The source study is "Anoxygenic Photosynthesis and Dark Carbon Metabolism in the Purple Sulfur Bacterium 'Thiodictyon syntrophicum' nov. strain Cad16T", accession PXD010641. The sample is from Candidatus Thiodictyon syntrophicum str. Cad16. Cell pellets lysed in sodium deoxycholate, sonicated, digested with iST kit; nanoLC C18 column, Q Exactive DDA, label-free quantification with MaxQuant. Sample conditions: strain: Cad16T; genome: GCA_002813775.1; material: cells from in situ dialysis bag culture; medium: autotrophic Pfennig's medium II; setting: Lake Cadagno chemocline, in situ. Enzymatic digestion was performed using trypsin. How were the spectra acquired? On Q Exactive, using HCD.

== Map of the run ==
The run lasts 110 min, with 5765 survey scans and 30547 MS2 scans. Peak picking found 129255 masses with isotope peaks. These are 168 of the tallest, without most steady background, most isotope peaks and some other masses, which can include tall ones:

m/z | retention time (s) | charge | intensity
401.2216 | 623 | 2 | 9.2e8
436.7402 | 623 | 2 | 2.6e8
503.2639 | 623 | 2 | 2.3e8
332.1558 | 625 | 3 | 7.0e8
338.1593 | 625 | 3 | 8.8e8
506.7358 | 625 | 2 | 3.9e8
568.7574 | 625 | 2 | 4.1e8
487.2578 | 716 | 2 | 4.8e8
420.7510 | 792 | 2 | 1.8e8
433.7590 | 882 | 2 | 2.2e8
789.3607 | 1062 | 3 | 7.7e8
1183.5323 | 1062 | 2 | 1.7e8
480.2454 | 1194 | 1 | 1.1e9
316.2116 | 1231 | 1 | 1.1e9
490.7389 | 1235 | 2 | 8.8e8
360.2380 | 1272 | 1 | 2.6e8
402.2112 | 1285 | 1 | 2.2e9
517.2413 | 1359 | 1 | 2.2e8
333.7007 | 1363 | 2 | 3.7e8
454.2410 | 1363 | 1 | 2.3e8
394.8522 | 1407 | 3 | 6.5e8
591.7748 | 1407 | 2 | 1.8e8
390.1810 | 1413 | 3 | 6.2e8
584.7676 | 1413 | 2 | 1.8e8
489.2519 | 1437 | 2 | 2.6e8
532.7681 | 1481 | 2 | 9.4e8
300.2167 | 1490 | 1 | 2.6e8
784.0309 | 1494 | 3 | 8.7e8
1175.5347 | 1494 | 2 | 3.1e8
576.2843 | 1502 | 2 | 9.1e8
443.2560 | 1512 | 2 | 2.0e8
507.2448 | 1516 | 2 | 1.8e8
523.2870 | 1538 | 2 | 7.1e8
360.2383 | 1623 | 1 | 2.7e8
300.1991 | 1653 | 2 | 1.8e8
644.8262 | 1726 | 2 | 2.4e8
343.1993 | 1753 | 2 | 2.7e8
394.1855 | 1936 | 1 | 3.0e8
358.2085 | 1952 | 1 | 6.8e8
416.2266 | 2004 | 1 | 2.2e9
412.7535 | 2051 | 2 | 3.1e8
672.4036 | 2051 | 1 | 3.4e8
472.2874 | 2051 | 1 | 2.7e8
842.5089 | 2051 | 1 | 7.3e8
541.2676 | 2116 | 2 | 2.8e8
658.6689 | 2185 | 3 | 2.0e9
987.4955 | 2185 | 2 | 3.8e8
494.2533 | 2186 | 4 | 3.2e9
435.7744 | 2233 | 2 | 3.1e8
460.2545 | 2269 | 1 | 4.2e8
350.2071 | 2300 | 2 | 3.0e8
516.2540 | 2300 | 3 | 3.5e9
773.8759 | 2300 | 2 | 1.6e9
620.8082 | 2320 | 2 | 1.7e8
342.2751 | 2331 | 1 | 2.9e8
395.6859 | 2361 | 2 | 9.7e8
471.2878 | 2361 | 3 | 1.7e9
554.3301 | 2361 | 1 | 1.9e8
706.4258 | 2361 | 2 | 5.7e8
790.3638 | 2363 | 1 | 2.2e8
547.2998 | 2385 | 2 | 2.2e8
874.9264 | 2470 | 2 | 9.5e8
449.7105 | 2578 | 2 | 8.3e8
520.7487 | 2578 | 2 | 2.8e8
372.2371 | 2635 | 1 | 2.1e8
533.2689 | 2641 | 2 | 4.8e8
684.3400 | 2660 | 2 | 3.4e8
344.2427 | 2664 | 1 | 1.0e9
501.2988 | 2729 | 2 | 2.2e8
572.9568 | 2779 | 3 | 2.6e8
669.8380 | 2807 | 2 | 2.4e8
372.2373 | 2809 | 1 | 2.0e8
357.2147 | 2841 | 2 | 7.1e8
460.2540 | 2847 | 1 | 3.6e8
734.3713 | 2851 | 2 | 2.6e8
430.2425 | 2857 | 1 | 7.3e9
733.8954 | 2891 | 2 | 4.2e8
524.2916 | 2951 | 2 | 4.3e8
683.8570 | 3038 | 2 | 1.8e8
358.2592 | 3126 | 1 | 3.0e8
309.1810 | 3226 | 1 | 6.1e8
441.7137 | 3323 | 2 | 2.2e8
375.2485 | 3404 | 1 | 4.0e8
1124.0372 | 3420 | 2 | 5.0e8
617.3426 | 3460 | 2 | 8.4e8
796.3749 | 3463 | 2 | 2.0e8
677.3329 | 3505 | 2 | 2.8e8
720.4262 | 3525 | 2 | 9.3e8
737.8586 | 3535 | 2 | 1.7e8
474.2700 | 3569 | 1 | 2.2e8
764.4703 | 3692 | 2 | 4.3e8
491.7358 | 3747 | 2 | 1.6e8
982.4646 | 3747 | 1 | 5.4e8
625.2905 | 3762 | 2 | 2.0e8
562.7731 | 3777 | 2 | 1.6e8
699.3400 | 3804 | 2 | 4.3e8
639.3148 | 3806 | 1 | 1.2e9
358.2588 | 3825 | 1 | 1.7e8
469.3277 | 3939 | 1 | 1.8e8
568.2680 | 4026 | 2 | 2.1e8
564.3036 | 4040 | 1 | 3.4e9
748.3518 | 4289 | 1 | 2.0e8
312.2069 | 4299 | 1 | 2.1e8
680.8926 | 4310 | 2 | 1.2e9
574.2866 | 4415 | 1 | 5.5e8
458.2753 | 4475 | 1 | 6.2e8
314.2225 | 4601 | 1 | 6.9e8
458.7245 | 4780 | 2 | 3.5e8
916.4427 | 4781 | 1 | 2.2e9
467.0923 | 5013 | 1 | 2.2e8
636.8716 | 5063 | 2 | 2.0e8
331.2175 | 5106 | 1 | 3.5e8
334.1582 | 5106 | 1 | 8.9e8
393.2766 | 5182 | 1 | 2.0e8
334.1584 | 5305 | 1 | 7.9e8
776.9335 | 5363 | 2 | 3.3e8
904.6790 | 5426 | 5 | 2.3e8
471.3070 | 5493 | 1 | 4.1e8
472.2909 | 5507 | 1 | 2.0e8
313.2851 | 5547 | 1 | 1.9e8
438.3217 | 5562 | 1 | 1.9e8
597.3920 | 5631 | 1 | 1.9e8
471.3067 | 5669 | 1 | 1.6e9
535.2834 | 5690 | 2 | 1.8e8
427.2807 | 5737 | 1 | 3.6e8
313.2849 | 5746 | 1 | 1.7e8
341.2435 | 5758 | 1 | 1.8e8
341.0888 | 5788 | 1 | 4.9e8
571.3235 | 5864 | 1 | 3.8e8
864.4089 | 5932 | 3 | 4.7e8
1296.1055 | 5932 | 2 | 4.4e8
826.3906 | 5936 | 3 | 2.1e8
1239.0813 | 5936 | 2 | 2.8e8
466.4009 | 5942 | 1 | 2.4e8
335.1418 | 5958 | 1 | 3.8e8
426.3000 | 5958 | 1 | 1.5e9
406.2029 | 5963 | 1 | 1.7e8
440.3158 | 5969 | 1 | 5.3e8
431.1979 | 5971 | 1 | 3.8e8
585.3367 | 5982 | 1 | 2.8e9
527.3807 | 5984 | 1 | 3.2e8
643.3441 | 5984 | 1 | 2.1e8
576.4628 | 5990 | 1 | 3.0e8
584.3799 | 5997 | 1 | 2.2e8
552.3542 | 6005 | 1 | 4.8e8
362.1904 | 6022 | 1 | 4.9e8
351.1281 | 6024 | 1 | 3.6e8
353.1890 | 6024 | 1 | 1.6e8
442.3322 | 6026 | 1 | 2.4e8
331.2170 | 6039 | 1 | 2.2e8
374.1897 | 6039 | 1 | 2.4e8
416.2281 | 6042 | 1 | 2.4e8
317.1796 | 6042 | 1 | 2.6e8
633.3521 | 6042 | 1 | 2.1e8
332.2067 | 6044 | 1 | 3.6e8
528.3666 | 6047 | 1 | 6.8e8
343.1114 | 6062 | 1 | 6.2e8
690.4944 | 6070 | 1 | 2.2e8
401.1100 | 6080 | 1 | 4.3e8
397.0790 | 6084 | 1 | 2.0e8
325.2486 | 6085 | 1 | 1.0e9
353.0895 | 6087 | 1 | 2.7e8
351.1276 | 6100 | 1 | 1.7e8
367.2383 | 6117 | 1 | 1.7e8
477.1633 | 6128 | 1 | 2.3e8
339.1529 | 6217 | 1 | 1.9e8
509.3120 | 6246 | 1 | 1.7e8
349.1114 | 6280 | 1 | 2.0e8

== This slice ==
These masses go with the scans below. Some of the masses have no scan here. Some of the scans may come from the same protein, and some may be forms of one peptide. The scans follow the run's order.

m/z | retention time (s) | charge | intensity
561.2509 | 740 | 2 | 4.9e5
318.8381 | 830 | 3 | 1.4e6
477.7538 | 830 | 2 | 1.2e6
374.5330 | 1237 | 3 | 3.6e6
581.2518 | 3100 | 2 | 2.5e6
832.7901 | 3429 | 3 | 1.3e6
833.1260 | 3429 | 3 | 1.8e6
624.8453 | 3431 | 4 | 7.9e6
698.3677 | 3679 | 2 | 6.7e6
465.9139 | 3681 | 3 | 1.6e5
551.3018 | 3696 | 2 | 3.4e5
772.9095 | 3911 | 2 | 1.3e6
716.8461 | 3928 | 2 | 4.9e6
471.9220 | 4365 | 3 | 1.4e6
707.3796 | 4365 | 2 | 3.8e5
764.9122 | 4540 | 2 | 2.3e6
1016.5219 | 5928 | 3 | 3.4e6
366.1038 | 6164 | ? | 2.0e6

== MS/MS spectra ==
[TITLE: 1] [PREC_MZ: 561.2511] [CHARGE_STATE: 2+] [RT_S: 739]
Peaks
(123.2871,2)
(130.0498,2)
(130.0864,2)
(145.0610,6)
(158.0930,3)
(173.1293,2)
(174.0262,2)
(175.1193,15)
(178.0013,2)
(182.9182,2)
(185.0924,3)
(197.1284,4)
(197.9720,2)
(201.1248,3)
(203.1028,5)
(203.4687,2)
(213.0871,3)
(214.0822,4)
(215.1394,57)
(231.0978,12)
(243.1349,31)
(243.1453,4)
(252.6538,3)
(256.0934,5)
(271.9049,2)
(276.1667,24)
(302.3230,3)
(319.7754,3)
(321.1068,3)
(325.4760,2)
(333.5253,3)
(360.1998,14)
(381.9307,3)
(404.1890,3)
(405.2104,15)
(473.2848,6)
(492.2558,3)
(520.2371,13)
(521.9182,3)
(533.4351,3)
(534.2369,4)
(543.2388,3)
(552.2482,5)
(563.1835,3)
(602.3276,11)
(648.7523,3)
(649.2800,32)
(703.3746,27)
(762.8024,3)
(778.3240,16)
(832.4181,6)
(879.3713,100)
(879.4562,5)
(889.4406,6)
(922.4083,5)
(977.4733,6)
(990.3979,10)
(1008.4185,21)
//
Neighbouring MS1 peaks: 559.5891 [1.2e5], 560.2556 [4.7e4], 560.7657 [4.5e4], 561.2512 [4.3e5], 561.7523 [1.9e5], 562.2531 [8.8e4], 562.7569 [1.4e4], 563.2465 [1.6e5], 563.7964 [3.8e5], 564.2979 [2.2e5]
Ion assignments:
175.1193 y1
276.1667 y2
405.2104 y3
520.2371 y4
649.2800 y5
778.3240 y6
879.3713 y7
1008.4185 y8
243.1349 b2
158.0930 y1-NH3
990.3979 y8-H2O
215.1394 a2
552.2482 parent-H2O++
203.1028 int ET-CO
213.0871 int ET-H2O
231.0978 int ET
ID: LETEEDETR (high)
From: Chaperone protein HtpG (htpG, A0A2K8U5H4, Candidatus Thiodictyon)
Probably mixed in: GSSGETELGQR, 2+, precursor 560.77. Ions: b2 145.0610, y3 360.1998, y4 473.2848, y5 602.3276, y6 703.3746, y7 832.4181, y8 889.4406

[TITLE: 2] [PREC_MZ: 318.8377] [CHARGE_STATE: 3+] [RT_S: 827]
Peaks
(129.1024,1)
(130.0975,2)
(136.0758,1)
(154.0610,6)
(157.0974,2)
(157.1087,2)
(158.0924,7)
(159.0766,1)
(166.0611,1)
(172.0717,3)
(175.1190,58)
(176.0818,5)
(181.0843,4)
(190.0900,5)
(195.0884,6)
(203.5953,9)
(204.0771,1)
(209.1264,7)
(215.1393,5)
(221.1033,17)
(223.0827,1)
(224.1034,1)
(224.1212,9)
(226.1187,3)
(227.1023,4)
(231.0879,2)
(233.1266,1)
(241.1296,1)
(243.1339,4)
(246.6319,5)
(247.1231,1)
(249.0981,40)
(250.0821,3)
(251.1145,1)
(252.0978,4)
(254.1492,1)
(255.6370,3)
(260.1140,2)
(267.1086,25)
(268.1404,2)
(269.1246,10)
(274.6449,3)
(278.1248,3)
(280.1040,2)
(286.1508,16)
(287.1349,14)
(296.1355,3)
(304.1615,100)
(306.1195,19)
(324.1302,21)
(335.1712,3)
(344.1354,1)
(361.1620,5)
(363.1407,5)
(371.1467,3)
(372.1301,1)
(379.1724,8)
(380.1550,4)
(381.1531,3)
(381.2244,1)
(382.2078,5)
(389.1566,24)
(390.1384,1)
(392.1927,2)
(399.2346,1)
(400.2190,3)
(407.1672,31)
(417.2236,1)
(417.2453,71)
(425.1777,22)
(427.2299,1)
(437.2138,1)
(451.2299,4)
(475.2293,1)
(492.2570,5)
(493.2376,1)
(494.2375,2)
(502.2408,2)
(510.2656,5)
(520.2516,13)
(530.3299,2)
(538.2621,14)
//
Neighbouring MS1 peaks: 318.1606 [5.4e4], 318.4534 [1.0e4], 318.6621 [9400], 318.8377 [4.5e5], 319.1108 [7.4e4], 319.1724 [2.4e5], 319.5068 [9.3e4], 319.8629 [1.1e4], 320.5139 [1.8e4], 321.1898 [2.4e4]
Ion assignments:
175.1190 y1
304.1615 y2
417.2453 y3
209.1264 y3++
530.3299 y4
267.1086 b2
324.1302 b3
425.1777 b4
538.2621 b5
157.1087 y1-H2O
158.0924 y1-NH3
286.1508 y2-H2O
287.1349 y2-NH3
399.2346 y3-H2O
400.2190 y3-NH3
249.0981 b2-H2O
306.1195 b3-H2O
407.1672 b4-H2O
520.2516 b5-H2O
296.1355 a3
510.2656 a5
159.0766 int GT
195.0884 int HG
215.1393 int TL
243.1339 int LE
ID: EHGTLLER (high)
From: Chaperone protein HtpG (htpG, A0A2K8U5H4, Candidatus Thiodictyon)

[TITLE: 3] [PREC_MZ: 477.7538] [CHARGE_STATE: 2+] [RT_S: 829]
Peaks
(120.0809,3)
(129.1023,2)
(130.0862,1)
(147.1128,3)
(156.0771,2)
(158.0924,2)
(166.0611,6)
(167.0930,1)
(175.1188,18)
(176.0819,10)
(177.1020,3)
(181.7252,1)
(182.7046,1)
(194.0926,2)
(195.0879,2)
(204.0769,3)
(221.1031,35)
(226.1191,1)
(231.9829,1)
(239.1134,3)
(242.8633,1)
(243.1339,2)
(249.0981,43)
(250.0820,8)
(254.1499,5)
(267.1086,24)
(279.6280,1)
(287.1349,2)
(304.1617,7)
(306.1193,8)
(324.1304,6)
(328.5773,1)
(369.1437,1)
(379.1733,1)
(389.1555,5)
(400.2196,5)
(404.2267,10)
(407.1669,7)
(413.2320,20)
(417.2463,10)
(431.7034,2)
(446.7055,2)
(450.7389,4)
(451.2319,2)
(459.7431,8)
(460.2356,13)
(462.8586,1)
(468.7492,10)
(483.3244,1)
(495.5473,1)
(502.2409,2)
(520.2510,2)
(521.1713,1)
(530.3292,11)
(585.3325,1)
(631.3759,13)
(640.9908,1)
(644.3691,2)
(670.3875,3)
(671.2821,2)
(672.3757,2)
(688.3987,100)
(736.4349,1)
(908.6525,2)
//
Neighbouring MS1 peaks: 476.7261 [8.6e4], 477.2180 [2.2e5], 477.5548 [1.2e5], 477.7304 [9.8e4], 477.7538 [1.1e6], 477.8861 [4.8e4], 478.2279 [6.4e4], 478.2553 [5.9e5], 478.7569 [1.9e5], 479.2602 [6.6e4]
The same neutral mass as scan 2, in a different charge state and at about the same time. Shared peaks include that scan's b2, b3, y1, y2, y3 and y4.
Ion assignments:
175.1188 y1
304.1617 y2
417.2463 y3
530.3292 y4
631.3759 y5
688.3987 y6
413.2320 y7++
267.1086 b2
324.1304 b3
158.0924 y1-NH3
287.1349 y2-NH3
400.2196 y3-NH3
670.3875 y6-H2O
404.2267 y7-H2O++
249.0981 b2-H2O
306.1193 b3-H2O
407.1669 b4-H2O
520.2510 b5-H2O
239.1134 a2
468.7492 parent-H2O++
167.0930 int HG-CO
195.0879 int HG
243.1339 int LE
ID: EHGTLLER (high)
From: Chaperone protein HtpG (htpG, A0A2K8U5H4, Candidatus Thiodictyon)

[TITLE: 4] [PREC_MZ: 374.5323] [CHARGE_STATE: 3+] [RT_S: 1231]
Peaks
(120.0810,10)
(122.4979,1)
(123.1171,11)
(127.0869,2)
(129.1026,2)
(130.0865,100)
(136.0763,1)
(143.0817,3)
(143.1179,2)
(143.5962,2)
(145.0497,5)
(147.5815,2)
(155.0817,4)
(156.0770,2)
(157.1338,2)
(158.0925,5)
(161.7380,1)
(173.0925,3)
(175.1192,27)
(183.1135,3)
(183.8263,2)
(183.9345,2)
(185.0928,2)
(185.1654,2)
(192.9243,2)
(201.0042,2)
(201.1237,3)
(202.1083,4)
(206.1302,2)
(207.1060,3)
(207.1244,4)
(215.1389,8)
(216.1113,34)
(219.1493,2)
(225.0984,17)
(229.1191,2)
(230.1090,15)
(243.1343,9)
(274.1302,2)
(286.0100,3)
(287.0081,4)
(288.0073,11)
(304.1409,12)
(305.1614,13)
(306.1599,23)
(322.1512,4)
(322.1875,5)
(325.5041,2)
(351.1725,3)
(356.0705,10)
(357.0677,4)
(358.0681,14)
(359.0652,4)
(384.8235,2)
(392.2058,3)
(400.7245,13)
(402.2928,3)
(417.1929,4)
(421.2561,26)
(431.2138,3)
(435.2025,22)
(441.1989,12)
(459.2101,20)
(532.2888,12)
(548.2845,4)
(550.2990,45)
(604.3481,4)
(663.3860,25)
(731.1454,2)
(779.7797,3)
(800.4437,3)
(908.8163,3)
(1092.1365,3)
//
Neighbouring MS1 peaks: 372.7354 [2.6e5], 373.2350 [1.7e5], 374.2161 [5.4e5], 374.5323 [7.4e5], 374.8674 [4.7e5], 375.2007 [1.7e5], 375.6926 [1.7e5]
Ion assignments:
175.1192 y1
322.1875 y2
421.2561 y3
550.2990 y4
663.3860 y5
800.4437 y6
400.7245 y6++
225.0984 b2
322.1512 b3
459.2101 b4
230.1090 b4++
351.1725 b6++
158.0925 y1-NH3
305.1614 y2-NH3
532.2888 y4-H2O
304.1409 b3-H2O
441.1989 b4-H2O
431.2138 a4
185.0928 int SP
201.1237 int EV-CO
215.1389 int LE-CO
229.1191 int EV
243.1343 int LE
120.0810 Imm-F
ID: HSPHLEVFR (high)
From: Chaperone protein HtpG (htpG, A0A2K8U5H4, Candidatus Thiodictyon)

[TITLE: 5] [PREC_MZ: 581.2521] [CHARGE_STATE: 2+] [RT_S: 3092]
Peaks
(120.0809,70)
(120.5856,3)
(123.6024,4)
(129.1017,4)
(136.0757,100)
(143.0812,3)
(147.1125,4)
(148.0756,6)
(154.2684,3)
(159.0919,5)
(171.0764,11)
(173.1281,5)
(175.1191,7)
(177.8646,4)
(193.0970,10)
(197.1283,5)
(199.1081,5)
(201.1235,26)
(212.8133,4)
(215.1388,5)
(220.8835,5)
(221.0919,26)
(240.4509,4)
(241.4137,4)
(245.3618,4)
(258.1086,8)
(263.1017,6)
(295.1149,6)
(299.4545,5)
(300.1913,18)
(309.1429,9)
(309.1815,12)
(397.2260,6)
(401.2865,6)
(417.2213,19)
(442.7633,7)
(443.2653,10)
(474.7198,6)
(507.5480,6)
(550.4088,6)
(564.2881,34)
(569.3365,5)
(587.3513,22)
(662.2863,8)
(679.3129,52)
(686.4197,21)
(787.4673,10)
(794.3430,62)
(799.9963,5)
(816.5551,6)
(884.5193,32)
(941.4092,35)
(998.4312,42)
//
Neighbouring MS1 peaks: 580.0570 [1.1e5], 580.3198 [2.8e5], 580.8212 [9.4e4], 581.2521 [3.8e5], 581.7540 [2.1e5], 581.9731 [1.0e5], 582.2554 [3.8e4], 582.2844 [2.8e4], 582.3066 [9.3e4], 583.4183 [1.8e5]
Ion assignments:
175.1191 y1
417.2213 y3
564.2881 y4
679.3129 y5
794.3430 y6
941.4092 y7
998.4312 y8
221.0919 b2
662.2863 y5-NH3
193.0970 a2
263.1017 int FD
120.0809 Imm-F
136.0757 Imm-Y
ID: YGFDDFNQR (high)
From: NADH-quinone oxidoreductase subunit L (THSYN_24420, A0A2K8UDW3, Candidatus Thiodictyon)

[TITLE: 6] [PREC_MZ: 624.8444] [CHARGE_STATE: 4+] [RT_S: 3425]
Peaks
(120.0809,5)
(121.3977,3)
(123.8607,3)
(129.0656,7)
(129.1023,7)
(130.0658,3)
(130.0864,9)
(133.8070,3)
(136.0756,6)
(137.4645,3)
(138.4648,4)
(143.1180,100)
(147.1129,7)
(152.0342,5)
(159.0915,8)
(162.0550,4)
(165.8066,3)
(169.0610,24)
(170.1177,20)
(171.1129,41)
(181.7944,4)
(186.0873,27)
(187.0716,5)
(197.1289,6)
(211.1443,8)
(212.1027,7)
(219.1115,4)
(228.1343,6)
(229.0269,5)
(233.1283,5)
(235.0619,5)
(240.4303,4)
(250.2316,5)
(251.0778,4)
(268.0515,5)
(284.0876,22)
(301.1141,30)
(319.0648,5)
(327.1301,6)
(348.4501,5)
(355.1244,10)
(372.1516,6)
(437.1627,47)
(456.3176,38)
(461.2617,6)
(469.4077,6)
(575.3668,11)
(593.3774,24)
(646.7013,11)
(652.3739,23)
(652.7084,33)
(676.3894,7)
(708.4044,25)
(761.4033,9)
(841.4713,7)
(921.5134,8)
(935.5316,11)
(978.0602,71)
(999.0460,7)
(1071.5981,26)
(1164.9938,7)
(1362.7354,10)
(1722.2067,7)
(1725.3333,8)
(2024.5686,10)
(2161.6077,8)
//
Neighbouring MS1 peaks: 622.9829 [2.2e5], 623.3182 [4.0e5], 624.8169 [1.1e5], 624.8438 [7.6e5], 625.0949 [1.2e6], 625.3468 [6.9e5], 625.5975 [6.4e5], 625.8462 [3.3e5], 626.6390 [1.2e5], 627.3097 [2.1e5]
Ion assignments:
147.1129 y1
456.3176 y4
593.3774 y5
708.4044 y6
935.5316 y8
978.0602 y17++
652.3739 y17+++
171.1129 b2
228.1343 b3
129.1023 y1-H2O
130.0864 y1-NH3
143.1180 a2
186.0873 int GQ
187.0716 int DA
197.1289 int PV
211.1443 int PL
301.1141 int GQD
372.1516 int GQDA
652.7084 y17+++ 13C
ID: AVGQDAPVQRPTLEVNLDHPLVK (fairly high)
From: Chaperone protein HtpG (htpG, A0A2K8U5H4, Candidatus Thiodictyon)

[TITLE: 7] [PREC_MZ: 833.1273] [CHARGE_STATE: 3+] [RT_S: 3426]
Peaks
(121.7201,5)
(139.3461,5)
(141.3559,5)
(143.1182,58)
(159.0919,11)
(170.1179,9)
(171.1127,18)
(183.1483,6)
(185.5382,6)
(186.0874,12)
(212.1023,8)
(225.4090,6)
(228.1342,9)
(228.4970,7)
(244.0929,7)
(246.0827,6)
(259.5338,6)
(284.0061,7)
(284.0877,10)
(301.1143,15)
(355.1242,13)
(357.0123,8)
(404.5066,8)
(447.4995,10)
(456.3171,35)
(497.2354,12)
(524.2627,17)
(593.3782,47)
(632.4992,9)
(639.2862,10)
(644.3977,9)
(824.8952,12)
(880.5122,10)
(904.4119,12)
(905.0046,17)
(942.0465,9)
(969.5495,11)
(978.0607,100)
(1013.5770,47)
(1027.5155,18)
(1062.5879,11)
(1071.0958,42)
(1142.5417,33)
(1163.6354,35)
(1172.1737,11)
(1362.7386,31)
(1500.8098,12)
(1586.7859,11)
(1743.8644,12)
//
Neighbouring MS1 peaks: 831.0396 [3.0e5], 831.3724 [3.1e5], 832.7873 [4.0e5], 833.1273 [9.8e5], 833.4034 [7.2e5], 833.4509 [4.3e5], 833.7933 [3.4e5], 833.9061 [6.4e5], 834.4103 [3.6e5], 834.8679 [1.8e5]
Ion assignments:
456.3171 y4
593.3782 y5
1163.6354 y10
978.0607 y17++
1013.5770 y18++
1071.0958 y19++
171.1127 b2
228.1342 b3
969.5495 y17-NH3++
1062.5879 y19-NH3++
143.1182 a2
186.0874 int GQ
244.0929 int QD
301.1143 int GQD
ID: AVGQDAPVQRPTLEVNLDHPLVK via the M+1 peak (fairly high)
From: Chaperone protein HtpG (htpG, A0A2K8U5H4, Candidatus Thiodictyon)

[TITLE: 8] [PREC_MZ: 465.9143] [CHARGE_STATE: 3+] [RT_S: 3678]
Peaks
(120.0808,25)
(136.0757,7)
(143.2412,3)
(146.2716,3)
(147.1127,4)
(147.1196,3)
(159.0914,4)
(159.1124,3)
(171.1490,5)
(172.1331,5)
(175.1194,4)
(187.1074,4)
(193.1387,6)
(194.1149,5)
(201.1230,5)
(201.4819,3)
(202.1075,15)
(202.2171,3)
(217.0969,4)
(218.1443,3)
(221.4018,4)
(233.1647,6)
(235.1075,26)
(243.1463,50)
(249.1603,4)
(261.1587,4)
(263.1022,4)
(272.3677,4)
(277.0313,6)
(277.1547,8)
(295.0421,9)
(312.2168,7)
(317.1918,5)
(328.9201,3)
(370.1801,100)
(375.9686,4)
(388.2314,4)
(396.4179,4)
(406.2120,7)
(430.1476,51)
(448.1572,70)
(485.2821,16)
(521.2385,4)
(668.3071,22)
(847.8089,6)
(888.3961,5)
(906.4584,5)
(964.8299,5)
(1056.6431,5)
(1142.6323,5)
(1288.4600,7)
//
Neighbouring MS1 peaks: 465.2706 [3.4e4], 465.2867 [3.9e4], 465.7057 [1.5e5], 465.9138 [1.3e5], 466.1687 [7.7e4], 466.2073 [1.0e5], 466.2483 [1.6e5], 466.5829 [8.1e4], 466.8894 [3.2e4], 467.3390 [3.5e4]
Ion assignments:
175.1194 y1
317.1918 y3
388.2314 y4
485.2821 y5
243.1463 y5++
277.1547 b2
406.2120 b3-H2O
249.1603 a2
120.0808 Imm-F
136.0757 Imm-Y
ID: IYFITADSPAAAR (fairly high)
From: Chaperone protein HtpG (htpG, A0A2K8U5H4, Candidatus Thiodictyon)

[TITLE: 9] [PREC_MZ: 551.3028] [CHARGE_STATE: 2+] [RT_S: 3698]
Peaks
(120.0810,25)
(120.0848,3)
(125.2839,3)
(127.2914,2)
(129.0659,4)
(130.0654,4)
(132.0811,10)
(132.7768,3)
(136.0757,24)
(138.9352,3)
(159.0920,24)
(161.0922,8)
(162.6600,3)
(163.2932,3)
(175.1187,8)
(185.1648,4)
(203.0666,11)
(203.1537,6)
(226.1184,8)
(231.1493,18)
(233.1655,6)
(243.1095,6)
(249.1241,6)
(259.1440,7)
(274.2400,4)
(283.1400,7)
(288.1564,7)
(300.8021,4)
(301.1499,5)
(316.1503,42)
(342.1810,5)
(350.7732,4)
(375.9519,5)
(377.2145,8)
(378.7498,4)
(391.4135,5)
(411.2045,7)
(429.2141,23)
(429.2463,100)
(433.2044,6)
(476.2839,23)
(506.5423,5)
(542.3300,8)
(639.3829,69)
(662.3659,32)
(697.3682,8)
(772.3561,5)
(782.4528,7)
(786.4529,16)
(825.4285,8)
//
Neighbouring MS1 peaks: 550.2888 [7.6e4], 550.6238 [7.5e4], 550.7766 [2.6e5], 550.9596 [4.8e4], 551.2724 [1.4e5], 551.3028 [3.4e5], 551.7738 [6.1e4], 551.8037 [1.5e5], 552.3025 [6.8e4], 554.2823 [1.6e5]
Ion assignments:
429.2463 y4
542.3300 y5
639.3829 y6
786.4529 y7
203.0666 b2
316.1503 b3
288.1564 a3
226.1184 int PQ
283.1400 int PQG
120.0810 Imm-F
ID: SDLFPLPQGK (high)
From: Methyltransferase type 11 domain-containing protein (THSYN_24885, A0A2K8UE54, Candidatus Thiodictyon)

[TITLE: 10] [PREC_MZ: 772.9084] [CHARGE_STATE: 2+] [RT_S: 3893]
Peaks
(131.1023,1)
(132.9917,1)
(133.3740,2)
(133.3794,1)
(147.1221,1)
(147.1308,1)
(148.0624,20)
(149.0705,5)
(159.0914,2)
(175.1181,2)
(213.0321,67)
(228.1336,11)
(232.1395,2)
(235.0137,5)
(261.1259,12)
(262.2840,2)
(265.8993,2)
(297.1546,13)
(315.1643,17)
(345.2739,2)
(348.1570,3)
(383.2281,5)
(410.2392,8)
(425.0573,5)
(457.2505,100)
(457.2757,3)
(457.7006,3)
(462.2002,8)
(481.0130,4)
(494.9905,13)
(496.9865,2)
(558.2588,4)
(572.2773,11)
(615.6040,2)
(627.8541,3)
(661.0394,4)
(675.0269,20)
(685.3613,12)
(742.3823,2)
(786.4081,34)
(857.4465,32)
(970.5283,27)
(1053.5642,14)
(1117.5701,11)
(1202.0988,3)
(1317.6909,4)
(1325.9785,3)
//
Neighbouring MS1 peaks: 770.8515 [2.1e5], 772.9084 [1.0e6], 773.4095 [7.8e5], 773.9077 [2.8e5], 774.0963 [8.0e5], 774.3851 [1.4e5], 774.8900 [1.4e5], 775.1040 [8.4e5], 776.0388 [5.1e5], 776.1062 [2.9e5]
Ion assignments:
175.1181 y1
232.1395 y2
457.2505 y4
572.2773 y5
685.3613 y6
786.4081 y7
857.4465 y8
970.5283 y9
1117.5701 y10
1317.6909 y12
228.1336 b2
315.1643 b3
1053.5642 y10-CH4SO
297.1546 b3-H2O
410.2392 b4-H2O
558.2588 b5-NH3
742.3823 b7-NH3
261.1259 int LM[+15.9949]
348.1570 int SLM[+15.9949]
462.2002 int NSLM[+15.9949]
ID: LNSLM[+15.9949]LATLDPQGR (high)
From: Chaperone protein HtpG (htpG, A0A2K8U5H4, Candidatus Thiodictyon)

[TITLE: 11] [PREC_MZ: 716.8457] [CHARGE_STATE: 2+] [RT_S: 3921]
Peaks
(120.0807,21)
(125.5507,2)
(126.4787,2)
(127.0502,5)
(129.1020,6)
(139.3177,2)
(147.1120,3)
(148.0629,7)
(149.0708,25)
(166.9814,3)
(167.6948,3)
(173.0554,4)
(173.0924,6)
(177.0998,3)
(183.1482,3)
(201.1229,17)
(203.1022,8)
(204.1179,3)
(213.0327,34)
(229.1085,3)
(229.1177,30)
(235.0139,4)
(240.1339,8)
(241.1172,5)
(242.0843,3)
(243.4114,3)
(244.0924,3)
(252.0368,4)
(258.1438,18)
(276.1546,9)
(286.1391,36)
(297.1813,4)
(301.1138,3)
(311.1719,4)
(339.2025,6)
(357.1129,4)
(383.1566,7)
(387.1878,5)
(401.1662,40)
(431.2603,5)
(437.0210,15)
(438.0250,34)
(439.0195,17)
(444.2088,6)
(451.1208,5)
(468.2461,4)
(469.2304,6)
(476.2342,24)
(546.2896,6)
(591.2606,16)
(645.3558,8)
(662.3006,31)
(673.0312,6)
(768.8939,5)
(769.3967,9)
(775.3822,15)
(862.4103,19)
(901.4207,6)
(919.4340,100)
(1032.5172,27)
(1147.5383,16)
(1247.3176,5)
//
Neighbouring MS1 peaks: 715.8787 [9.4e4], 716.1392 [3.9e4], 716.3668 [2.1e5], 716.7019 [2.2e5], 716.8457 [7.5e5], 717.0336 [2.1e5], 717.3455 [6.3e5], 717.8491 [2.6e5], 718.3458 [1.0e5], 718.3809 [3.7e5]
Ion assignments:
147.1120 y1
276.1546 y2
476.2342 y4
591.2606 y5
662.3006 y6
775.3822 y7
862.4103 y8
919.4340 y9
1032.5172 y10
1147.5383 y11
173.0554 b2
286.1391 b3
401.1662 b4
129.1020 y1-H2O
387.1878 y3-H2O
901.4207 y9-H2O
383.1566 b4-H2O
258.1438 a3
201.1229 int SL
229.1177 int DL
ID: GDLDLGSLADAEEK (high)
From: Chaperone protein HtpG (htpG, A0A2K8U5H4, Candidatus Thiodictyon)

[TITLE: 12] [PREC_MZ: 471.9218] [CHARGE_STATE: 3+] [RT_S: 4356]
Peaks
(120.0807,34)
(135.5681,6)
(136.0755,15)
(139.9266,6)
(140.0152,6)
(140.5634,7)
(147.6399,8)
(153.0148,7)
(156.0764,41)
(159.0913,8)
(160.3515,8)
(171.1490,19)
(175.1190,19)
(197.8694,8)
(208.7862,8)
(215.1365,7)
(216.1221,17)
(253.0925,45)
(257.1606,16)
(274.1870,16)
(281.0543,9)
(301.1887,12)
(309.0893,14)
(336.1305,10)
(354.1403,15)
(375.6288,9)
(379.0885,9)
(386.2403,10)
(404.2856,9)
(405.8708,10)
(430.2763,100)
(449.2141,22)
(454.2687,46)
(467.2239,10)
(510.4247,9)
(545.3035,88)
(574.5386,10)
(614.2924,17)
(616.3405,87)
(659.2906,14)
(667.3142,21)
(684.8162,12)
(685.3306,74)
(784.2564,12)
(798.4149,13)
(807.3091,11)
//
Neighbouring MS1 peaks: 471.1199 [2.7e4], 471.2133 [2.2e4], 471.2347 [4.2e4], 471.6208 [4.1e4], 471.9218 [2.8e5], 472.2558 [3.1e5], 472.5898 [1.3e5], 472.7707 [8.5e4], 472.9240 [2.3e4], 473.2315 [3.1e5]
Ion assignments:
175.1190 y1
274.1870 y2
430.2763 y4
545.3035 y5
616.3405 y6
253.0925 b2
354.1403 b3
467.2239 b4
614.2924 b5
685.3306 b6
798.4149 b7
257.1606 y2-NH3
336.1305 b3-H2O
449.2141 b4-H2O
667.3142 b6-H2O
215.1365 int TL
120.0807 Imm-F
ID: DHTLFALADGVVR (high)
From: Large ribosomal subunit protein bL27 (rpmA, A0A2K8UDX9, Candidatus Thiodictyon)

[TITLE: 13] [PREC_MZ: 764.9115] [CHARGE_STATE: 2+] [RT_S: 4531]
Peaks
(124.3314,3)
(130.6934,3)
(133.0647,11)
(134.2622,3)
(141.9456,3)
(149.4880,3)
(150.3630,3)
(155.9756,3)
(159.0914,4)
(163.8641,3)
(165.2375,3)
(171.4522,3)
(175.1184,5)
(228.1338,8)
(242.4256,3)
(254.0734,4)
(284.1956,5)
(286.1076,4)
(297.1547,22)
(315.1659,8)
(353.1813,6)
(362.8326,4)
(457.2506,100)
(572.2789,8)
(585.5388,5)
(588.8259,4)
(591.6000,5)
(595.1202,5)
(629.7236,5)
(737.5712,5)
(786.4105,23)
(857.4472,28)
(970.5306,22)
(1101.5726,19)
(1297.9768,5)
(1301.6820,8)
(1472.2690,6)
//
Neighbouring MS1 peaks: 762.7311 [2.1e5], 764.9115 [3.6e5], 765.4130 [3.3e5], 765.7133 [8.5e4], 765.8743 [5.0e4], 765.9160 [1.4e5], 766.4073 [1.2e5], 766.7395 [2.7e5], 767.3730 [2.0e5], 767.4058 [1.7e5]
Compared with scan 10, the neutral mass is about 15.99 Da lighter. Recurring here: scan 10's b2, b3, y1, y4, y5, y7, y8 and y9. Moved by the same mass: that scan's y10 to 1101.5726, y12 to 1301.6820.
Ion assignments:
175.1184 y1
457.2506 y4
572.2789 y5
786.4105 y7
857.4472 y8
970.5306 y9
1101.5726 y10
1301.6820 y12
228.1338 b2
315.1659 b3
297.1547 b3-H2O
ID: LNSLMLATLDPQGR (high)
From: Chaperone protein HtpG (htpG, A0A2K8U5H4, Candidatus Thiodictyon)

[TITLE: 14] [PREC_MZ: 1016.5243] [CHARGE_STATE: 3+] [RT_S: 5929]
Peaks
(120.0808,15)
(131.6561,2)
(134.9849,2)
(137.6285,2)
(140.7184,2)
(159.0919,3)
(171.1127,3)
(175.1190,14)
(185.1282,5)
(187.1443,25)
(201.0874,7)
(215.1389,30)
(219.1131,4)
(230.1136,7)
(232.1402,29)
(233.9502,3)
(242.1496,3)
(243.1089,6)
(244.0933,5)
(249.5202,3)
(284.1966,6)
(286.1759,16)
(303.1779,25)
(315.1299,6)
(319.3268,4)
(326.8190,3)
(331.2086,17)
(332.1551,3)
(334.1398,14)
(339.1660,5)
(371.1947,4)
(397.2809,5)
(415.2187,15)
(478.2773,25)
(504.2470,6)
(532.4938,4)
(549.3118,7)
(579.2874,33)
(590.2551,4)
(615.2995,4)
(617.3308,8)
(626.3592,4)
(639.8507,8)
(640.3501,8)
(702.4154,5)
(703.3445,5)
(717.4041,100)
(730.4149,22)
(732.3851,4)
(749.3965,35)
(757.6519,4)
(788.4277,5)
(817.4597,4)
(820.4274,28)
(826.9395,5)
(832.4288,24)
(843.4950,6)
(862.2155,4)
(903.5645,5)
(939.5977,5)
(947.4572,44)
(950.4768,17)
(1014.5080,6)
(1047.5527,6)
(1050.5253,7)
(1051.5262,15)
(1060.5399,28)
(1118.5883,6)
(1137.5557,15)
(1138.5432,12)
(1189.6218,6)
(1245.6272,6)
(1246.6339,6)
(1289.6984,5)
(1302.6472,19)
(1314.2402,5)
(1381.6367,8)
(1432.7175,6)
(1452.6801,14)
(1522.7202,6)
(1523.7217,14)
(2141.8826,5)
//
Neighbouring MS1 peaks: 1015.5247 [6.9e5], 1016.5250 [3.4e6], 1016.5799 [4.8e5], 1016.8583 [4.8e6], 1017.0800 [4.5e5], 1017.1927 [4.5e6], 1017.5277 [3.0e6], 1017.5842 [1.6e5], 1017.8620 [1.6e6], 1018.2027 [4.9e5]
Ion assignments:
175.1190 y1
232.1402 y2
331.2086 y3
478.2773 y4
549.3118 y5
717.4041 y7
832.4288 y8
947.4572 y9
1060.5399 y10
1245.6272 y12
1302.6472 y13
219.1131 b2
334.1398 b3
504.2470 b5
617.3308 b6
730.4149 b7
843.4950 b8
702.4154 a7
171.1127 int LG
185.1282 int LA
201.0874 int AE
242.1496 int QL
243.1089 int GGQ
244.0933 int DQ
284.1966 int LGL
315.1299 int DQA
371.1947 int LAEG
397.2809 int LGLI
120.0808 Imm-F
1246.6339 y12 13C
ID: FADLGLILFDQAQLAEGGQLDDPAAFVGR (high)
From: Chaperone protein HtpG (htpG, A0A2K8U5H4, Candidatus Thiodictyon)
Probably mixed in: TLAEPIGTELVTALLAADQSTEAGIFEQR, 3+, precursor 1015.53. Ions: b2 215.1389, b3 286.1759, y2 303.1779, b4 415.2187, y4 579.2874, y6 749.3965, y7 820.4274, y9 1050.5253, y10 1137.5557, y14 1522.7202

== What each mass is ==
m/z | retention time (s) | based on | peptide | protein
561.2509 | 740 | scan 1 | LETEEDETR | htpG
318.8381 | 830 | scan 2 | EHGTLLER | htpG
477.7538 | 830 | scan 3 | EHGTLLER | htpG
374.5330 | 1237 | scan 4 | HSPHLEVFR | htpG
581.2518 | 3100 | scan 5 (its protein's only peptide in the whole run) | YGFDDFNQR | NADH-quinone oxidoreductase subunit L (A0A2K8UDW3) (rests on one peptide)
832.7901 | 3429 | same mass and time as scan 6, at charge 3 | AVGQDAPVQRPTLEVNLDHPLVK | htpG
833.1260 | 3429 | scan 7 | AVGQDAPVQRPTLEVNLDHPLVK via the M+1 peak | htpG
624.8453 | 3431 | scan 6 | AVGQDAPVQRPTLEVNLDHPLVK | htpG
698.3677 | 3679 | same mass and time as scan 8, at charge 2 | IYFITADSPAAAR | htpG
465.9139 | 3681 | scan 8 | IYFITADSPAAAR | htpG
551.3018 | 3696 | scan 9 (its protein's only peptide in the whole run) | SDLFPLPQGK | Methyltransferase type 11 domain-containing protein (A0A2K8UE54) (rests on one peptide)
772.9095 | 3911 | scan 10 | LNSLM[+15.9949]LATLDPQGR | htpG
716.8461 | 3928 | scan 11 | GDLDLGSLADAEEK | htpG
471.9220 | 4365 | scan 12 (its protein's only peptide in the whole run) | DHTLFALADGVVR | rpmA (rests on one peptide)
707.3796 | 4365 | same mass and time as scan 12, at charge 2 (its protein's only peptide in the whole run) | DHTLFALADGVVR | rpmA (rests on one peptide)
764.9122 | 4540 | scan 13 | LNSLMLATLDPQGR | htpG
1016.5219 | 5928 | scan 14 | FADLGLILFDQAQLAEGGQLDDPAAFVGR | htpG
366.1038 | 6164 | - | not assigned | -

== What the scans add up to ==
- Scans 1, 2, 3, 4, 6, 7, 8, 10, 11, 13 and 14: 8 peptides of Chaperone protein HtpG (htpG, A0A2K8U5H4, Candidatus Thiodictyon). These scans cover residues 447-468, 503-516, 525-532, 574-596 and 598-649 of its 653 residues.